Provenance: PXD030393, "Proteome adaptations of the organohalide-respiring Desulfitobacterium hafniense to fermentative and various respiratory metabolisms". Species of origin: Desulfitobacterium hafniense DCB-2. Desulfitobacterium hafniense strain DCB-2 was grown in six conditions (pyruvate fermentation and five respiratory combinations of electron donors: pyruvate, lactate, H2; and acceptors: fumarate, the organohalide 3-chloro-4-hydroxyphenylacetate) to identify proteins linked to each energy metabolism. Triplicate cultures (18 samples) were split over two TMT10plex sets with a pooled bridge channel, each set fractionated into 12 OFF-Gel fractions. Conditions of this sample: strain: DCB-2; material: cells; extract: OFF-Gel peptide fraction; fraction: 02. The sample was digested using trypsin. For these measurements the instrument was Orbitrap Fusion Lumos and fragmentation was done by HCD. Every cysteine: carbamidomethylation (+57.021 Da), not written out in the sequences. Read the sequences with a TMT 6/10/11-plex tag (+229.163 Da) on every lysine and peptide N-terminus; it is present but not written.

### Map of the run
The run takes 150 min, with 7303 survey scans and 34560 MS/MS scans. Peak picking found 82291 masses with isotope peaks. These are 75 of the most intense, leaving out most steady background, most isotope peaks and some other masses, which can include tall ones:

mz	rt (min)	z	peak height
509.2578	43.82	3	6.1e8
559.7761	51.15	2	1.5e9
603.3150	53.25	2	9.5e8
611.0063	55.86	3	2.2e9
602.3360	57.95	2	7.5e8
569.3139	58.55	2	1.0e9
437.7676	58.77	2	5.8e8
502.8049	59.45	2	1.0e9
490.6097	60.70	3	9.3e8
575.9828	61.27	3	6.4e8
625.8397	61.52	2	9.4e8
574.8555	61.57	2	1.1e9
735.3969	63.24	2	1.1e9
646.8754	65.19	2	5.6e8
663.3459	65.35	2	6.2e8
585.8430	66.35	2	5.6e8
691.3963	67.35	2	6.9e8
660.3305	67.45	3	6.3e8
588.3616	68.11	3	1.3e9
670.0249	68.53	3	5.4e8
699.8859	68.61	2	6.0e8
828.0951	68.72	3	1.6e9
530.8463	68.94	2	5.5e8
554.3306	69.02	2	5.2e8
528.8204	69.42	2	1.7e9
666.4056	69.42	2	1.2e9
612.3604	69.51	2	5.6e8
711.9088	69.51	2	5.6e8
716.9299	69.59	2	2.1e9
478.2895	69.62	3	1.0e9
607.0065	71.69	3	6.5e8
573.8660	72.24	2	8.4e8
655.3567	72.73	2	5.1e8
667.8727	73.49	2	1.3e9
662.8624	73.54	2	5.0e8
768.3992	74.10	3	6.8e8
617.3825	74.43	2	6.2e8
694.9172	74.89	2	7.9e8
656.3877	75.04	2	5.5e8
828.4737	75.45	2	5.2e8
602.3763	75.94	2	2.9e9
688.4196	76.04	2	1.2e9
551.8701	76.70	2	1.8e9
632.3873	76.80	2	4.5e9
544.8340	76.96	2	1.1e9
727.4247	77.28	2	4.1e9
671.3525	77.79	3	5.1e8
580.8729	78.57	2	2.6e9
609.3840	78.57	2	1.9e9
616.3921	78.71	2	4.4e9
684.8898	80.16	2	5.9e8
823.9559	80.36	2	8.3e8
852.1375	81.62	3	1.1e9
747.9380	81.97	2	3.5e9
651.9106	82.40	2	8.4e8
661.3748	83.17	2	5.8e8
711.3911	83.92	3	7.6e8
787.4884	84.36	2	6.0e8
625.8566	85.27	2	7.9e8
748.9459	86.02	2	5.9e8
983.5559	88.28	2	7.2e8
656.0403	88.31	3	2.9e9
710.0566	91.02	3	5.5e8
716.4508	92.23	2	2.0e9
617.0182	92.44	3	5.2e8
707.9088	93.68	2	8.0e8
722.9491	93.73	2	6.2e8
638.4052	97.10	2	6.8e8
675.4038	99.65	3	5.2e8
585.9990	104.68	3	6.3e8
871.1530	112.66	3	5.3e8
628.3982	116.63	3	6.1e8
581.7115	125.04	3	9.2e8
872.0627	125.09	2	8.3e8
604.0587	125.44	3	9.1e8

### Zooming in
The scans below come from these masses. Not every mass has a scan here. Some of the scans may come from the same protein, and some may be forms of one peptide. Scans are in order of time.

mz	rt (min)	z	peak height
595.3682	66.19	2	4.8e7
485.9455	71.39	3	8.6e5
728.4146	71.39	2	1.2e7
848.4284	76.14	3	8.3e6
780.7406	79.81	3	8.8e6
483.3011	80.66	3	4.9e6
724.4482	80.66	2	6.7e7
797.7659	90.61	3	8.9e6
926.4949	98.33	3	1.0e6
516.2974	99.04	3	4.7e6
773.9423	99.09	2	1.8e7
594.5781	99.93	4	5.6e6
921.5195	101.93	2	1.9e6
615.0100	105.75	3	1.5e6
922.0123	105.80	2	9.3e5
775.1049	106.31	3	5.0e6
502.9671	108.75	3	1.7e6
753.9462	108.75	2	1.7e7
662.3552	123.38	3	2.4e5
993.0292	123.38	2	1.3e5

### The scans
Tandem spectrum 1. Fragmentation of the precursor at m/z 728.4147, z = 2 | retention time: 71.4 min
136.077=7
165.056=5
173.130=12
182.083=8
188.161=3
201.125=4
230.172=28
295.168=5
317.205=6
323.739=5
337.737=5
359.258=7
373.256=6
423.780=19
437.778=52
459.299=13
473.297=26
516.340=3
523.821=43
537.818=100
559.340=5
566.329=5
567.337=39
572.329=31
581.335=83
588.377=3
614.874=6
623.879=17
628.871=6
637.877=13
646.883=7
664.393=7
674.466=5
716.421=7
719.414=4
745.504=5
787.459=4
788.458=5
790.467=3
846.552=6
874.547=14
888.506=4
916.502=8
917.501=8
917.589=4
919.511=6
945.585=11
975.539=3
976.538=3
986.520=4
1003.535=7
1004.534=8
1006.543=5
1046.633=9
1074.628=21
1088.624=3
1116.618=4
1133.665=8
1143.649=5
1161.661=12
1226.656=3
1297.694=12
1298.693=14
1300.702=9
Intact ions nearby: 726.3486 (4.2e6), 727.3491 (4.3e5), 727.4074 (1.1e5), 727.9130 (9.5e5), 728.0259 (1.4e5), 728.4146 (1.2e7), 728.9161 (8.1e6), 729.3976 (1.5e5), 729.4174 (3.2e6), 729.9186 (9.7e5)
Proposed sequence: SKAEAESLY
Assignment confidence: secure, 99%
Protein: Keratin, type II cytoskeletal 1 (KRT1, P04264, Homo sapiens) (or a close relative), a common contaminant
Fragment annotation:
537.818 b6++
581.335 b7++
437.778 b4++
572.329 b7-H2O++
230.172 whole tag
473.297 b5++
1074.628 b6
874.547 b4
637.877 b8++
173.130 int SL-CO
1161.661 b7
945.585 b5
1046.633 a6
182.083 y1
1133.665 a7
136.077 imm. Y
846.552 a4
317.205 b1
628.871 b8-H2O++
745.504 b3
295.168 y2
1143.649 b7-H2O
674.466 b2
917.589 a5
719.414 precursor-H2O++
201.125 int SL

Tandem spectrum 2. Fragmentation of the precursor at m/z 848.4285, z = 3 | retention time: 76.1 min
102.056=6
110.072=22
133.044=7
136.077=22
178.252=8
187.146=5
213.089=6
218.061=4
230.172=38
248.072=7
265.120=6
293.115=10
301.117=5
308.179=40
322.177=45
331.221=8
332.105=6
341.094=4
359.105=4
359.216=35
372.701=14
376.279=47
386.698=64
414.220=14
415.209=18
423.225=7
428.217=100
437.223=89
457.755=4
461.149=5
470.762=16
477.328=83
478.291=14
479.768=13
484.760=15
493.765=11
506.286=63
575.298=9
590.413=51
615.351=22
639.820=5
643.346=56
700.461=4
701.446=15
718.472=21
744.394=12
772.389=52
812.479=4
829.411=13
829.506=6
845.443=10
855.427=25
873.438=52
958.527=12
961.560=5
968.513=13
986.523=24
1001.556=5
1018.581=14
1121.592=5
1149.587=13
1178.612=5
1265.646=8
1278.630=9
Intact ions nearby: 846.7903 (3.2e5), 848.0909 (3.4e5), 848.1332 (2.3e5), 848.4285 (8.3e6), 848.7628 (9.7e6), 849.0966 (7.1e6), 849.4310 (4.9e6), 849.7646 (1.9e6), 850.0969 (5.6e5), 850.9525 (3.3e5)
Proposed sequence: EFHETIYESCGNEQLTK
Assignment confidence: secure, 99%
Protein: Transcriptional regulator, GntR family (Dhaf_2044, B8FRU3)
Fragment annotation:
428.217 b5-H2O++
437.223 b5++
477.328 y2
386.698 b4++
506.286 b2
643.346 b3
772.389 b4
873.438 b5
590.413 y3
376.279 y1
322.177 b3++
230.172 whole tag
359.216 b1
855.427 b5-H2O
986.523 b6
615.351 a3
110.072 imm. H
136.077 imm. Y
718.472 y4
701.446 y4-NH3
484.760 b6-H2O++
1018.581 y7
478.291 a2
968.513 b6-H2O
1149.587 b7
958.527 a6
744.394 a4
493.765 b6++
845.443 a5
293.115 int YE
1278.630 b8
575.298 b7++
331.221 a1
1265.646 y9
248.072 int SC
133.044 imm. C(cam)
265.120 int YE-CO
829.506 y5-H2O
332.105 int CGN
102.056 imm. E
639.820 b8++
461.149 int CGNE
1001.556 y7-NH3
1121.592 a7
961.560 y6
1178.612 y8
301.117 int GNE
218.061 int CG
700.461 y4-H2O

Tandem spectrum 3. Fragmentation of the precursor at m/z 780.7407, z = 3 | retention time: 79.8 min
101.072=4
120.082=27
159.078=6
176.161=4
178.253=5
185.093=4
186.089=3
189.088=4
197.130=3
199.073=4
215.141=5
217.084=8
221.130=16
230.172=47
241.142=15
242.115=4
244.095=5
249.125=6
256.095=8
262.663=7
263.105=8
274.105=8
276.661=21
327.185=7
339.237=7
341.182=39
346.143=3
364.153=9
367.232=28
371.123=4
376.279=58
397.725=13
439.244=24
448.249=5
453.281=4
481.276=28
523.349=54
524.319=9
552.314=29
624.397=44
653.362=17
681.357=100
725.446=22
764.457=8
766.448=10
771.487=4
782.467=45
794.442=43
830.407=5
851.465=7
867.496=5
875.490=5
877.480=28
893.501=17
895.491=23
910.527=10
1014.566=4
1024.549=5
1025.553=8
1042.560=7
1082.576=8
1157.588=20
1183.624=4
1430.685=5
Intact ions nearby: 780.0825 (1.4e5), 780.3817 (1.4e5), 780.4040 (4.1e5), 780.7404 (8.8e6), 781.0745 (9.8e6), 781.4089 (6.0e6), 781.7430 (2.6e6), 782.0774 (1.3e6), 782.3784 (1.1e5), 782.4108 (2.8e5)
Proposed sequence: HNAELTFDTGDQGTTFK
Assignment confidence: secure, 99%
Protein: histidine kinase (Dhaf_0916, B8FY92)
Fragment annotation:
681.357 b4
376.279 y1
523.349 y2
230.172 whole tag
782.467 y5
624.397 y3
794.442 b5
341.182 b4++
552.314 b3
367.232 b1
877.480 b6-H2O
481.276 b2
120.082 imm. F
439.244 b6-H2O++
895.491 b6
725.446 y4
276.661 b3++
1157.588 b8
653.362 a4
893.501 y6-NH3
221.130 int TF-CO
241.142 b2++
397.725 b5++
766.448 a5
910.527 y6
524.319 a3
364.153 int TFD
1082.576 y8
217.084 int DT
274.105 int DTG
263.105 int FD
1025.553 y7
256.095 int DTG-H2O
764.457 y5-H2O
339.237 a1
1042.560 b7
249.125 int TF
159.078 int TG
867.496 a6
448.249 b6++
1430.685 b11
244.095 int DQ
1024.549 b7-H2O
215.141 int LT
453.281 a2
189.088 int DT-CO
1014.566 a7
1183.624 y9
101.072 imm. Q
199.073 int DT-H2O
346.143 int TFD-H2O
197.130 int LT-H2O
186.089 int NA

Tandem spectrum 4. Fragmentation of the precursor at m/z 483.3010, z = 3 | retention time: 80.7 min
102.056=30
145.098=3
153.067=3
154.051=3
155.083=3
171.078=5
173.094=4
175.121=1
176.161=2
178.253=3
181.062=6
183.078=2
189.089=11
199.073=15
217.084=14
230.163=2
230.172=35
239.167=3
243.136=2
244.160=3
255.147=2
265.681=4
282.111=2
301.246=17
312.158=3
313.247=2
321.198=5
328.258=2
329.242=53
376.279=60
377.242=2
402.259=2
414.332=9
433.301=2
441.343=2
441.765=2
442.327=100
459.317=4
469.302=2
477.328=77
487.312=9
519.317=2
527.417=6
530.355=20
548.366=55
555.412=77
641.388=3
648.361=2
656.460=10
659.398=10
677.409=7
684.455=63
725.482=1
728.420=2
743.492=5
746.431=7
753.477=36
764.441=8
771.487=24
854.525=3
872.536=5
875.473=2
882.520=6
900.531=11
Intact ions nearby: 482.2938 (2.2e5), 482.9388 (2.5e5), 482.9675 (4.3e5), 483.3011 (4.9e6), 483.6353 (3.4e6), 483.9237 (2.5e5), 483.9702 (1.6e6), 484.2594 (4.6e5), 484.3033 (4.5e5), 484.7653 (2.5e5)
Proposed sequence: VILESEATK
Assignment confidence: secure, 99%
Protein: Transcriptional regulator, GntR family (Dhaf_2044, B8FRU3)
Fragment annotation:
442.327 b2
477.328 y2
555.412 b3
684.455 b4
376.279 y1
548.366 y3
329.242 b1
753.477 b5-H2O
230.172 whole tag
102.056 imm. E
771.487 b5
530.355 y3-H2O
301.246 a1
199.073 int ES-H2O
217.084 int ES
900.531 b6
189.089 int ES-CO
656.460 a4
659.398 y4-H2O
414.332 a2
764.441 y5
677.409 y4
746.431 y5-H2O
527.417 a3
882.520 b6-H2O
872.536 a6
743.492 a5
459.317 y2-H2O
265.681 y3-H2O++
173.094 int AT
239.167 y2++
145.098 int AT-CO
155.083 int AT-H2O
230.163 y2-H2O++
875.473 y6-H2O
243.136 int LE

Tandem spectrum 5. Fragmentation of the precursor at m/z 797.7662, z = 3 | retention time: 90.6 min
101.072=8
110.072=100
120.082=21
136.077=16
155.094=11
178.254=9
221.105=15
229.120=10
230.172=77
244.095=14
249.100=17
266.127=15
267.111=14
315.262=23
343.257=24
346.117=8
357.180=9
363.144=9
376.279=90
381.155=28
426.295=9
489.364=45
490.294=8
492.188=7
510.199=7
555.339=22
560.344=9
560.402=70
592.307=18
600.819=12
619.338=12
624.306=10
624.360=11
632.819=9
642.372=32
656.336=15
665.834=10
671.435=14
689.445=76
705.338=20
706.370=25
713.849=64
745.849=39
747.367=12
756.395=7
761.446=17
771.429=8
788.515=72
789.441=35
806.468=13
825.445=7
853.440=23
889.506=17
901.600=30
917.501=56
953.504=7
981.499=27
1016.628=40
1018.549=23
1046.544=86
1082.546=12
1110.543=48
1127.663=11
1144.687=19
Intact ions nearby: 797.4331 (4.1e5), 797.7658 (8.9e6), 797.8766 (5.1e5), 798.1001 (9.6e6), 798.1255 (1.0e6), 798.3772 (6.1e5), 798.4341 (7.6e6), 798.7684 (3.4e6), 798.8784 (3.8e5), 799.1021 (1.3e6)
Proposed sequence: LM[Oxidation]ESFQEHQDIVEAIK
Assignment confidence: secure, 99%
Protein: Transcriptional regulator, GntR family (Dhaf_2044, B8FRU3)
Fragment annotation:
110.072 imm. H
376.279 y1
1046.544 b7-CH4SO
230.172 whole tag
689.445 y4
788.515 y5
560.402 y3
917.501 b6-CH4SO
1110.543 b7
489.364 y2
1016.628 y7
745.849 b10++
789.441 b5-CH4SO
642.372 b4-CH4SO
901.600 y6
381.155 int HQD
981.499 b6
706.370 b4
343.257 b1
853.440 b5
315.262 a1
555.339 b3-CH4SO
120.082 imm. F
1144.687 y8
249.100 int EH-H2O
266.127 int HQ
267.111 int EH
244.095 int QD
671.435 y4-H2O
1082.546 a7
619.338 b3
1127.663 y8-NH3
624.306 b8++
229.120 int DI
426.295 b2-CH4SO
357.180 int QDI
101.072 imm. Q
490.294 b2
825.445 a5
510.199 int EHQD
953.504 a6

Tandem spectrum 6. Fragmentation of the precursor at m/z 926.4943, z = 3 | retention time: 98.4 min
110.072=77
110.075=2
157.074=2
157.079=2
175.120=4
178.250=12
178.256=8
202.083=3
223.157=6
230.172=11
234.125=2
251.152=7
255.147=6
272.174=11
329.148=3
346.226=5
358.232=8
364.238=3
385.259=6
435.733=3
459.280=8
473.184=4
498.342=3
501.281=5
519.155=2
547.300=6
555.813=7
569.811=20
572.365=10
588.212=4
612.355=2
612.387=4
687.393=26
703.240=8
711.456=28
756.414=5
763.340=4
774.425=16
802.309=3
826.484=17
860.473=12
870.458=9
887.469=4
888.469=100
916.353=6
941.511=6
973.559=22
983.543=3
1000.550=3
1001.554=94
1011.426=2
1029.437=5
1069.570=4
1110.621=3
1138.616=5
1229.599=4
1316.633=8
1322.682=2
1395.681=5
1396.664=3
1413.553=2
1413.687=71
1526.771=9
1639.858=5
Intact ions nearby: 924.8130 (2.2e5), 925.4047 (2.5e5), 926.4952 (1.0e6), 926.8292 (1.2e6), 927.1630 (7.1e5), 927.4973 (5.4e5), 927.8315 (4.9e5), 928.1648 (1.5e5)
Proposed sequence: QTIDSNLHLIPSCQDDVNILPR
Assignment confidence: secure, 99%
Protein: histidine kinase (Dhaf_0916, B8FY92)
Fragment annotation:
888.469 b6
1001.554 b7
110.072 imm. H
1413.687 y12
711.456 y6
687.393 b4
973.559 a7
569.811 b8++
826.484 y7
774.425 b5
860.473 a6
272.174 y2
230.172 whole tag
572.365 b3
870.458 b6-H2O
1526.771 y13
459.280 b2
1316.633 y11
703.240 int PSCQDD
358.232 b1
251.152 int LH
223.157 int LH-CO
385.259 y3
255.147 y2-NH3
941.511 y8
1395.681 y12-H2O
756.414 b5-H2O
1639.858 y14
1138.616 b8
612.387 y5
473.184 int PSCQ
1069.570 y9
175.120 y1
1229.599 y10
588.212 int PSCQD
1396.664 y12-NH3
364.238 int LHL
329.148 int DVN
202.083 int SN
983.543 b7-H2O
1110.621 a8
498.342 y4
519.155 int CQDD

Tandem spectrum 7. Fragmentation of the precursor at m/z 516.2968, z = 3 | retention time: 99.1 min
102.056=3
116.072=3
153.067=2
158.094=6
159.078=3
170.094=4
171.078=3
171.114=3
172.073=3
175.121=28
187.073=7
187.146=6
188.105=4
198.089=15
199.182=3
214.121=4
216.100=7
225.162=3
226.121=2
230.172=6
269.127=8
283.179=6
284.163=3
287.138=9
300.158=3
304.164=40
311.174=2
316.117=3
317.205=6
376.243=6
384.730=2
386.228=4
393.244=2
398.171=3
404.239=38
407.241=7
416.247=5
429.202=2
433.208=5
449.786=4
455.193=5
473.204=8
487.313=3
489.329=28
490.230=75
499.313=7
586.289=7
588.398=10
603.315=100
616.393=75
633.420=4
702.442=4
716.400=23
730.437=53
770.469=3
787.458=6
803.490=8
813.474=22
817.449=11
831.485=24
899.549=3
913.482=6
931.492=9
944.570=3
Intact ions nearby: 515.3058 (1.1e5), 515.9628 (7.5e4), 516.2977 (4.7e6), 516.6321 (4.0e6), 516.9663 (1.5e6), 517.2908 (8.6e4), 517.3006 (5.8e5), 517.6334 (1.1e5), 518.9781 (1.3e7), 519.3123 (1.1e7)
Proposed sequence: SSLVNTLLGEER
Assignment confidence: secure, 99%
Protein: GTPase Der (der, B8G2P9)
Fragment annotation:
603.315 y5
616.393 b4
490.230 y4
730.437 b5
304.164 y2
404.239 b2
175.121 y1
489.329 a3
831.485 b6
716.400 y6
813.474 b6-H2O
198.089 int NT-H2O
817.449 y7
588.398 a4
287.138 y2-NH3
931.492 y8
473.204 y4-NH3
803.490 a6
216.100 int NT
586.289 y5-NH3
499.313 b3-H2O
187.073 int GE
317.205 b1
158.094 y1-NH3
230.172 whole tag
913.482 y8-H2O
376.243 a2
433.208 y3
386.228 b2-H2O
702.442 a5
214.121 int VN
188.105 int NT-CO
159.078 int GE-CO
300.158 int LGE
316.117 int GEE
171.114 int LG
944.570 b7
102.056 imm. E
429.202 int LGEE

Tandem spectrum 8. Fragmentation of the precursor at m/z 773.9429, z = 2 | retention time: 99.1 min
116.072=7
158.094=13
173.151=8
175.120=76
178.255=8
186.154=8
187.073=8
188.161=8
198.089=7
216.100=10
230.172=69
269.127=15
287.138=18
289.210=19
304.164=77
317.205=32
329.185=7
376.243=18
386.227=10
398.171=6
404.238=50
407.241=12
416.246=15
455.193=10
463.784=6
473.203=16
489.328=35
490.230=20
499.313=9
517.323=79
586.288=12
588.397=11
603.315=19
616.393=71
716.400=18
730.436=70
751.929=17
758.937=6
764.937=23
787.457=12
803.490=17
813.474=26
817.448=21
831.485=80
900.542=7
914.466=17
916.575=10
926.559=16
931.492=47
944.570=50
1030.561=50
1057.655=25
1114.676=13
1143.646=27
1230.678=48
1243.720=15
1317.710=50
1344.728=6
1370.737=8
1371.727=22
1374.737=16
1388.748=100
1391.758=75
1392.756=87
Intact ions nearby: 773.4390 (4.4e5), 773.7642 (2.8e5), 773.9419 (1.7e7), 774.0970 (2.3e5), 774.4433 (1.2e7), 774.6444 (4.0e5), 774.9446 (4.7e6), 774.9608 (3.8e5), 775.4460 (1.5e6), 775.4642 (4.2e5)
The same neutral mass as scan 7, in a different charge state and at about the same time. Shared peaks include that scan's b7, y1, y2, y4, y5, y6, y7 and y8.
Proposed sequence: SSLVNTLLGEER
Assignment confidence: secure, 99%
Protein: GTPase Der (der, B8G2P9)
Fragment annotation:
831.485 b6
517.323 b3
304.164 y2
175.120 y1
616.393 b4
730.436 b5
230.172 whole tag
404.238 b2
944.570 b7
1030.561 y9
1230.678 y11
931.492 y8
489.328 a3
317.205 b1
1143.646 y10
813.474 b6-H2O
1057.655 b8
764.937 precursor-H2O++
817.448 y7
490.230 y4
289.210 a1
603.315 y5
716.400 y6
376.243 a2
287.138 y2-NH3
803.490 a6
914.466 y8-NH3
926.559 b7-H2O
473.203 y4-NH3
1243.720 b10
158.094 y1-NH3
1114.676 b9
586.288 y5-NH3
588.397 a4
916.575 a7
386.227 b2-H2O
216.100 int NT
499.313 b3-H2O
187.073 int GE
198.089 int NT-H2O
329.185 int NTL

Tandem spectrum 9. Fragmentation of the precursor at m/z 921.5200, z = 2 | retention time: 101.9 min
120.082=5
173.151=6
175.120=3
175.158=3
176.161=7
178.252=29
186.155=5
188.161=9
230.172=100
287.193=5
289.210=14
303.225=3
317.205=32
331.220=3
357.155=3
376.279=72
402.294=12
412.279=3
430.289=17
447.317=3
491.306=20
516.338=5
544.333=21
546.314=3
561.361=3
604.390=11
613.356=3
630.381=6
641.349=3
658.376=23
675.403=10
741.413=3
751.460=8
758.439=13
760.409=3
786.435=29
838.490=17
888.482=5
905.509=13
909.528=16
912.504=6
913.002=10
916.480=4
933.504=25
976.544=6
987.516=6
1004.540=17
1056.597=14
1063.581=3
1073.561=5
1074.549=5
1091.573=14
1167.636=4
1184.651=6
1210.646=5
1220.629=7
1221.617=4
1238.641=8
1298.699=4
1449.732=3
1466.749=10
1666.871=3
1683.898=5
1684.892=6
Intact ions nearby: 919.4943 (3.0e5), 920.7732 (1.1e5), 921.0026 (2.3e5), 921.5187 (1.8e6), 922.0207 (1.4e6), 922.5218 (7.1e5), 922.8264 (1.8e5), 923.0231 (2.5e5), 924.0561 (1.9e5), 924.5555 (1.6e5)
Proposed sequence: SLNNQFASFIDK
Assignment confidence: secure, 99%
Protein: Keratin, type II cytoskeletal 1 (KRT1, P04264, Homo sapiens) (or a close relative), a common contaminant
Fragment annotation:
230.172 whole tag
376.279 y1
317.205 b1
786.435 b5
933.504 b6
658.376 b4
544.333 b3
491.306 y2
838.490 y5
430.289 b2
1004.540 b7
909.528 y6
1056.597 y7
289.210 a1
1091.573 b8
905.509 a6
758.439 a5
402.294 a2
604.390 y3
1466.749 b11
913.002 precursor-NH3++
751.460 y4
1238.641 b9
1220.629 b9-H2O
987.516 b7-NH3
630.381 a4
976.544 a7
912.504 precursor-H2O++
1184.651 y8
516.338 a3
1074.549 b8-NH3
1210.646 a9
1073.561 b8-H2O
120.082 imm. F
916.480 b6-NH3
1298.699 y9
1221.617 b9-NH3
1167.636 y8-NH3
641.349 b4-NH3
1063.581 a8
412.279 b2-H2O
1449.732 b11-NH3
357.155 int NNQ

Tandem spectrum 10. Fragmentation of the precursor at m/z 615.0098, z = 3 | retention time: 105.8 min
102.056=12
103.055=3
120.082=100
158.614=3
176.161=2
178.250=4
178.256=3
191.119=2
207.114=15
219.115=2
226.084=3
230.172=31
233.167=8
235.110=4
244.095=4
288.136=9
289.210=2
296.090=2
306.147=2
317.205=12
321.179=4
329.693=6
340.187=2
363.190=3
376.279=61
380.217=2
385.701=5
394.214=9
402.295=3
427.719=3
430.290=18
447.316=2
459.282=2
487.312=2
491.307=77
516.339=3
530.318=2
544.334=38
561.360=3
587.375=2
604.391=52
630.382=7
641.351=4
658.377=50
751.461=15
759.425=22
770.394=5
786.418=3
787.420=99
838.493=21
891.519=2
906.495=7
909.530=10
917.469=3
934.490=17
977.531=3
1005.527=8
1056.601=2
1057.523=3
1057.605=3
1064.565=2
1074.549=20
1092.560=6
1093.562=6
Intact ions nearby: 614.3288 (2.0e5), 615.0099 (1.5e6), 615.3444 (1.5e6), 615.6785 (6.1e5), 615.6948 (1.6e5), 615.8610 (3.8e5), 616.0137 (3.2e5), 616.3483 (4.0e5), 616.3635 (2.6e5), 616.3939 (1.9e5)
Compared with scan 9, this peptide measures about 0.98 Da heavier. The peaks in common include that scan's b4, y1, y2, y3, y4, y5, y6 and y7. Shifted by that mass: scan 9's b5 to 787.420, b6 to 934.490, b7 to 1005.527, b8 to 1092.560.
Proposed sequence: SLNNQ[Deamidated]FASFIDK
Assignment confidence: secure, 99%
Protein: Keratin, type II cytoskeletal 1 (KRT1, P04264, Homo sapiens) (or a close relative), a common contaminant
Fragment annotation:
120.082 imm. F
787.420 b5
491.307 y2
376.279 y1
604.391 y3
658.377 b4
544.334 b3
230.172 whole tag
759.425 a5
838.493 y5
1074.549 b8-H2O
430.290 b2
934.490 b6
751.461 y4
207.114 int SF-CO
317.205 b1
909.530 y6
288.136 int FAS-H2O
1005.527 b7
630.382 a4
906.495 a6
1093.562 b8 isotope
1092.560 b8
770.394 b5-NH3
235.110 int SF
244.095 int NQ[Deamidated]
641.351 b4-NH3
402.295 a2
917.469 b6-NH3
516.339 a3
1057.605 y7 isotope
977.531 a7
219.115 int FA
1064.565 a8
891.519 y6-H2O
191.119 int FA-CO
1056.601 y7
306.147 int FAS
289.210 a1

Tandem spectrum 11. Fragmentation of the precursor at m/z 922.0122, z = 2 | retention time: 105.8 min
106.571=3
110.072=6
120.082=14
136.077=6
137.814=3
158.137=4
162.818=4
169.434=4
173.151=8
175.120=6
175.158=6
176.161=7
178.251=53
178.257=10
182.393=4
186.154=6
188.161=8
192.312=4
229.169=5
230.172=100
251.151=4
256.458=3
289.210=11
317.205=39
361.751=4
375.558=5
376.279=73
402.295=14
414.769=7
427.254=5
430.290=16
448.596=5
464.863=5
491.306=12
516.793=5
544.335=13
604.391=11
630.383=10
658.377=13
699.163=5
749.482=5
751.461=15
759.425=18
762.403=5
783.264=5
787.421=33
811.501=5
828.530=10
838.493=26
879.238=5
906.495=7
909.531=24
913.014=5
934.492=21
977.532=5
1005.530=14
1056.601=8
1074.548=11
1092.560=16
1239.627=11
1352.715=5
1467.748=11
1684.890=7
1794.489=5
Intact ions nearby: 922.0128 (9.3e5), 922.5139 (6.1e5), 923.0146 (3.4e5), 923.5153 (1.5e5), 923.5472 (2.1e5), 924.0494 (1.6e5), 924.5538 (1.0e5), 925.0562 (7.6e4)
The same neutral mass as scan 10, in a different charge state and at about the same time. Shared peaks include scan 10's b8, y1, y2, y3, y4, y5, y6 and y7.
Proposed sequence: SLNNQ[Deamidated]FASFIDK
Assignment confidence: secure, 99%
Protein: Keratin, type II cytoskeletal 1 (KRT1, P04264, Homo sapiens) (or a close relative), a common contaminant
Fragment annotation:
230.172 whole tag
376.279 y1
317.205 b1
787.421 b5
838.493 y5
909.531 y6
934.492 b6
759.425 a5
1092.560 b8
430.290 b2
751.461 y4
120.082 imm. F
1005.530 b7
402.295 a2
658.377 b4
544.335 b3
491.306 y2
1467.748 b11
1074.548 b8-H2O
604.391 y3
1239.627 b9
289.210 a1
630.383 a4
1056.601 y7
906.495 a6
977.532 a7
1352.715 b10
913.014 precursor-H2O++

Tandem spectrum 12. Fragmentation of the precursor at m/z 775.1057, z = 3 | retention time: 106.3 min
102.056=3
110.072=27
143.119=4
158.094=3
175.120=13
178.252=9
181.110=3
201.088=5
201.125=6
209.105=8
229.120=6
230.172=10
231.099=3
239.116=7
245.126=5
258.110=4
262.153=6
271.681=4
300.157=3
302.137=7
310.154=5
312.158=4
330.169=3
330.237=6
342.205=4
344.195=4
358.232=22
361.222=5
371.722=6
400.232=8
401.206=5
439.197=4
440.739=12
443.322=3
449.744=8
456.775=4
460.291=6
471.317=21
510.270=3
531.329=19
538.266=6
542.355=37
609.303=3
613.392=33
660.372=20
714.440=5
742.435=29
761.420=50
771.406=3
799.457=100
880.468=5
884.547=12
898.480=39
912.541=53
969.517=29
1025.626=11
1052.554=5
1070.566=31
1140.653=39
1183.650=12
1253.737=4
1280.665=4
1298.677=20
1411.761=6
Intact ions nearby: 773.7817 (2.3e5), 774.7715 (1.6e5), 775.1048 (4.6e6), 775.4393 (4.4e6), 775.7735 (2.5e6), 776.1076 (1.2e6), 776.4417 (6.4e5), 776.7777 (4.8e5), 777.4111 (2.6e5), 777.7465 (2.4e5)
Proposed sequence: QLAAEGLIDLTAHTEAVVSR
Assignment confidence: secure, 99%
Protein: Transcriptional regulator, GntR family (Dhaf_2044, B8FRU3)
Fragment annotation:
799.457 b6
912.541 b7
761.420 y7
898.480 y8
1140.653 b9
542.355 b3
613.392 b4
1070.566 y10
969.517 y9
742.435 b5
110.072 imm. H
358.232 b1
471.317 b2
1298.677 y12
660.372 y6
531.329 y5
175.120 y1
1183.650 y11
884.547 a7
440.739 y8-H2O++
1025.626 b8
230.172 whole tag
449.744 y8++
209.105 int AH
239.116 int HT
302.137 int TEA
229.120 int ID
1411.761 y13
262.153 y2
201.125 int ID-CO
330.237 a1
460.291 y4
361.222 y3
245.126 y2-NH3
201.088 int AE
714.440 a5
401.206 int DLTA
1052.554 y10-H2O
880.468 y8-H2O
310.154 int TAH
439.197 int AHTE
312.158 int DLT-H2O
1253.737 b10
258.110 int AEG
344.195 y3-NH3
1280.665 y12-H2O
342.205 int LID
102.056 imm. E
443.322 a2
231.099 int TE
158.094 y1-NH3
330.169 int DLT
181.110 int AH-CO
300.157 int EGL

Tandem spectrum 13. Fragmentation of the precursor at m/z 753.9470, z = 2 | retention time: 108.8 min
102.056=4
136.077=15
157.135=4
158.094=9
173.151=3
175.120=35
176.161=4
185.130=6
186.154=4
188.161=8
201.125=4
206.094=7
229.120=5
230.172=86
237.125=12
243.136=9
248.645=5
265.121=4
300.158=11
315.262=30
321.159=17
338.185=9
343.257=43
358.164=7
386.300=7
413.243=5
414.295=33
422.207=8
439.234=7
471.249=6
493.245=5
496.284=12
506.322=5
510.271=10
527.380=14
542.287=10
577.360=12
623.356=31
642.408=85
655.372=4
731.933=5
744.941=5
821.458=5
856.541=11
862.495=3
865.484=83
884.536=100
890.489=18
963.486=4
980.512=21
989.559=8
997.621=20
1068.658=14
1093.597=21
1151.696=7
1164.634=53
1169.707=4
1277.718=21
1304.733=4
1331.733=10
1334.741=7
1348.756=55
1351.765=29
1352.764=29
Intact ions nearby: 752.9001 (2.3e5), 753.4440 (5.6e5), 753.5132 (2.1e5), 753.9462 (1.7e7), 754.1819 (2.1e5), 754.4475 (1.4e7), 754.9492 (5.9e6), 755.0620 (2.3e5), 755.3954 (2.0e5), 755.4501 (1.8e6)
Proposed sequence: LALDLEIATYR
Assignment confidence: uncertain, 50%
Lower-ranked matches: LALDIEIATYR - uncertain, 50%
Protein: Keratin, type II cytoskeletal 1 (KRT1, P04264, Homo sapiens) (or a close relative), a common contaminant
Fragment annotation, taking the likeliest candidate:
884.536 b6
230.172 whole tag
642.408 b4
865.484 y7
1164.634 y10
343.257 b1
175.120 y1
414.295 b2
623.356 y5
315.262 a1
1093.597 y9
980.512 y8
997.621 b7
321.159 y2-NH3
136.077 imm. Y
1068.658 b8
527.380 b3
237.125 int TY-CO
856.541 a6
300.158 int ALD
510.271 y4
338.185 y2
243.136 int LE
158.094 y1-NH3
422.207 y3-NH3
358.164 int DLE
1151.696 b9-H2O
386.300 a2
439.234 y3
471.249 int LDLE
185.130 int AL
413.243 int ALDL
744.941 precursor-H2O++
229.120 int LD
493.245 y4-NH3
265.121 int TY
201.125 int LD-CO
963.486 y8-NH3
102.056 imm. E
157.135 int AL-CO
1169.707 b9

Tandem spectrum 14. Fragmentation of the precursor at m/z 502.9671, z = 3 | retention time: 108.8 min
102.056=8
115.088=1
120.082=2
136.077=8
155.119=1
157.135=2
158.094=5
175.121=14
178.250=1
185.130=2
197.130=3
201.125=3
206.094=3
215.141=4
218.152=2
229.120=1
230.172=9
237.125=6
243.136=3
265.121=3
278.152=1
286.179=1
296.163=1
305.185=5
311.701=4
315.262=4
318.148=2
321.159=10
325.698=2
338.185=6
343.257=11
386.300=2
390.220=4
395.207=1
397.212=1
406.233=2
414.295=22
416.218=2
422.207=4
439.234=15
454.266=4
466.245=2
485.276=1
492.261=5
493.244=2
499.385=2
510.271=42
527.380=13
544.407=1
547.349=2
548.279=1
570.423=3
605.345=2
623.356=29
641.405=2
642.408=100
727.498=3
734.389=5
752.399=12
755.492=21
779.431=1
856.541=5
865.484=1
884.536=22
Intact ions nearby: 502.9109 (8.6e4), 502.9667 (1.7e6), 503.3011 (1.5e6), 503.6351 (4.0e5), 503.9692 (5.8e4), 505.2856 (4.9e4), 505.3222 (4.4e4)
Proposed sequence: LALDLEIATYR
Assignment confidence: uncertain, 50%
Lower-ranked matches: LALDIEIATYR - uncertain, 50%
Protein: Keratin, type II cytoskeletal 1 (KRT1, P04264, Homo sapiens) (or a close relative), a common contaminant
Fragment annotation, taking the likeliest candidate:
642.408 b4
510.271 y4
623.356 y5
414.295 b2
884.536 b6
755.492 b5
439.234 y3
175.121 y1
527.380 b3
752.399 y6
343.257 b1
321.159 y2-NH3
230.172 whole tag
102.056 imm. E
136.077 imm. Y
237.125 int TY-CO
338.185 y2
856.541 a6
734.389 y6-H2O
492.261 y4-H2O
158.094 y1-NH3
215.141 int LE-CO
315.262 a1
422.207 y3-NH3
201.125 int LD-CO
265.121 int TY
243.136 int LE
727.498 a5
493.244 y4-NH3
185.130 int AL
499.385 a3
386.300 a2
157.135 int AL-CO
605.345 y5-H2O
865.484 y7
229.120 int LD
286.179 int IAT

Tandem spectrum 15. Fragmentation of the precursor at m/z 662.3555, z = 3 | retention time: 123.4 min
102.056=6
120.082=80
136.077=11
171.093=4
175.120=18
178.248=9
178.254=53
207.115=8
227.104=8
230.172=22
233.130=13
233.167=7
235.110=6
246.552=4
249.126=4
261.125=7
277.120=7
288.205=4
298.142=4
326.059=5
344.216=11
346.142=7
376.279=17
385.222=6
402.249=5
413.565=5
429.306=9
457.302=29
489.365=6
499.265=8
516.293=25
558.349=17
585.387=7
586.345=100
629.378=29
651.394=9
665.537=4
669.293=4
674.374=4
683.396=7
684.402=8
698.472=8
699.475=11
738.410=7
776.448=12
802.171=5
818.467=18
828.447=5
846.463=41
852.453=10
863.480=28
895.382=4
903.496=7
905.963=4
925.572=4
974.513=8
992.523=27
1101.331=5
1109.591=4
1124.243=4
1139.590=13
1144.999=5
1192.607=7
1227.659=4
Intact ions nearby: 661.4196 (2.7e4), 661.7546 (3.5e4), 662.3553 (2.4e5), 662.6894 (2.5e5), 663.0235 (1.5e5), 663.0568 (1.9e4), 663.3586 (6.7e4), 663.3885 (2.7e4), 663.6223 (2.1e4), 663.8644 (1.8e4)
Proposed sequence: NLEPYFESFINNLR
Assignment confidence: secure, 99%
Protein: Keratin, type II cytoskeletal 1 (KRT1, P04264, Homo sapiens) (or a close relative), a common contaminant
Fragment annotation:
586.345 b3
120.082 imm. F
846.463 b5
457.302 b2
629.378 y5
863.480 y7
992.523 y8
516.293 y4
230.172 whole tag
818.467 a5
175.120 y1
558.349 a3
1139.590 y9
233.130 int PY-CO
776.448 y6
344.216 b1
136.077 imm. Y
429.306 a2
207.115 int SF-CO
974.513 y8-H2O
227.104 int EP
499.265 y4-NH3
683.396 b4
277.120 int FE
261.125 int PY
385.222 y3-NH3
235.110 int SF
102.056 imm. E
402.249 y3
828.447 b5-H2O
288.205 y2
249.126 int FE-CO

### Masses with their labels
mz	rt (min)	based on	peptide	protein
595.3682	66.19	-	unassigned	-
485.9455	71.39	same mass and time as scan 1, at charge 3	SKAEAESLY	KRT1 of Homo sapiens (or a close relative), a contaminant
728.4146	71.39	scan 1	SKAEAESLY	KRT1 of Homo sapiens (or a close relative), a contaminant
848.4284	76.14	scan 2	EFHETIYESCGNEQLTK	Transcriptional regulator, GntR family (B8FRU3)
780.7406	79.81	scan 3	HNAELTFDTGDQGTTFK	histidine kinase (B8FY92)
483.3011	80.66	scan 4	VILESEATK	Transcriptional regulator, GntR family (B8FRU3)
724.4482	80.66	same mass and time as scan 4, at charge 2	VILESEATK	Transcriptional regulator, GntR family (B8FRU3)
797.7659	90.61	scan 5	LM[Oxidation]ESFQEHQDIVEAIK	Transcriptional regulator, GntR family (B8FRU3)
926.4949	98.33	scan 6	QTIDSNLHLIPSCQDDVNILPR	histidine kinase (B8FY92)
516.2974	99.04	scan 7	SSLVNTLLGEER	der
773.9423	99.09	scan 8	SSLVNTLLGEER	der
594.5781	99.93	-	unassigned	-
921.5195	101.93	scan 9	SLNNQFASFIDK	KRT1 of Homo sapiens (or a close relative), a contaminant
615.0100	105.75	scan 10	SLNNQ[Deamidated]FASFIDK	KRT1 of Homo sapiens (or a close relative), a contaminant
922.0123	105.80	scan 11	SLNNQ[Deamidated]FASFIDK	KRT1 of Homo sapiens (or a close relative), a contaminant
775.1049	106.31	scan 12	QLAAEGLIDLTAHTEAVVSR	Transcriptional regulator, GntR family (B8FRU3)
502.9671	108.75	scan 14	LALDLEIATYR (I or L uncertain)	KRT1 of Homo sapiens (or a close relative), a contaminant
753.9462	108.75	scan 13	LALDLEIATYR (I or L uncertain)	KRT1 of Homo sapiens (or a close relative), a contaminant
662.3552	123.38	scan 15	NLEPYFESFINNLR	KRT1 of Homo sapiens (or a close relative), a contaminant
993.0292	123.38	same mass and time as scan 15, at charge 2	NLEPYFESFINNLR	KRT1 of Homo sapiens (or a close relative), a contaminant

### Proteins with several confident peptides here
- Scans 1, 9, 10, 11, 13, 14 and 15: 4 peptides of Keratin, type II cytoskeletal 1 (KRT1, P04264, Homo sapiens), a common contaminant. These scans cover residues 186-197, 226-239, 365-373 and 473-483 of its 644 residues.
- Scans 2, 4, 5 and 12: 4 peptides of Transcriptional regulator, GntR family (Dhaf_2044, B8FRU3). These scans cover residues 58-77, 91-99, 138-154 and 177-192 of its 221 residues.
- Scans 3 and 6: 2 peptides of histidine kinase (Dhaf_0916, B8FY92). These scans cover residues 58-79 and 565-581 of its 599 residues.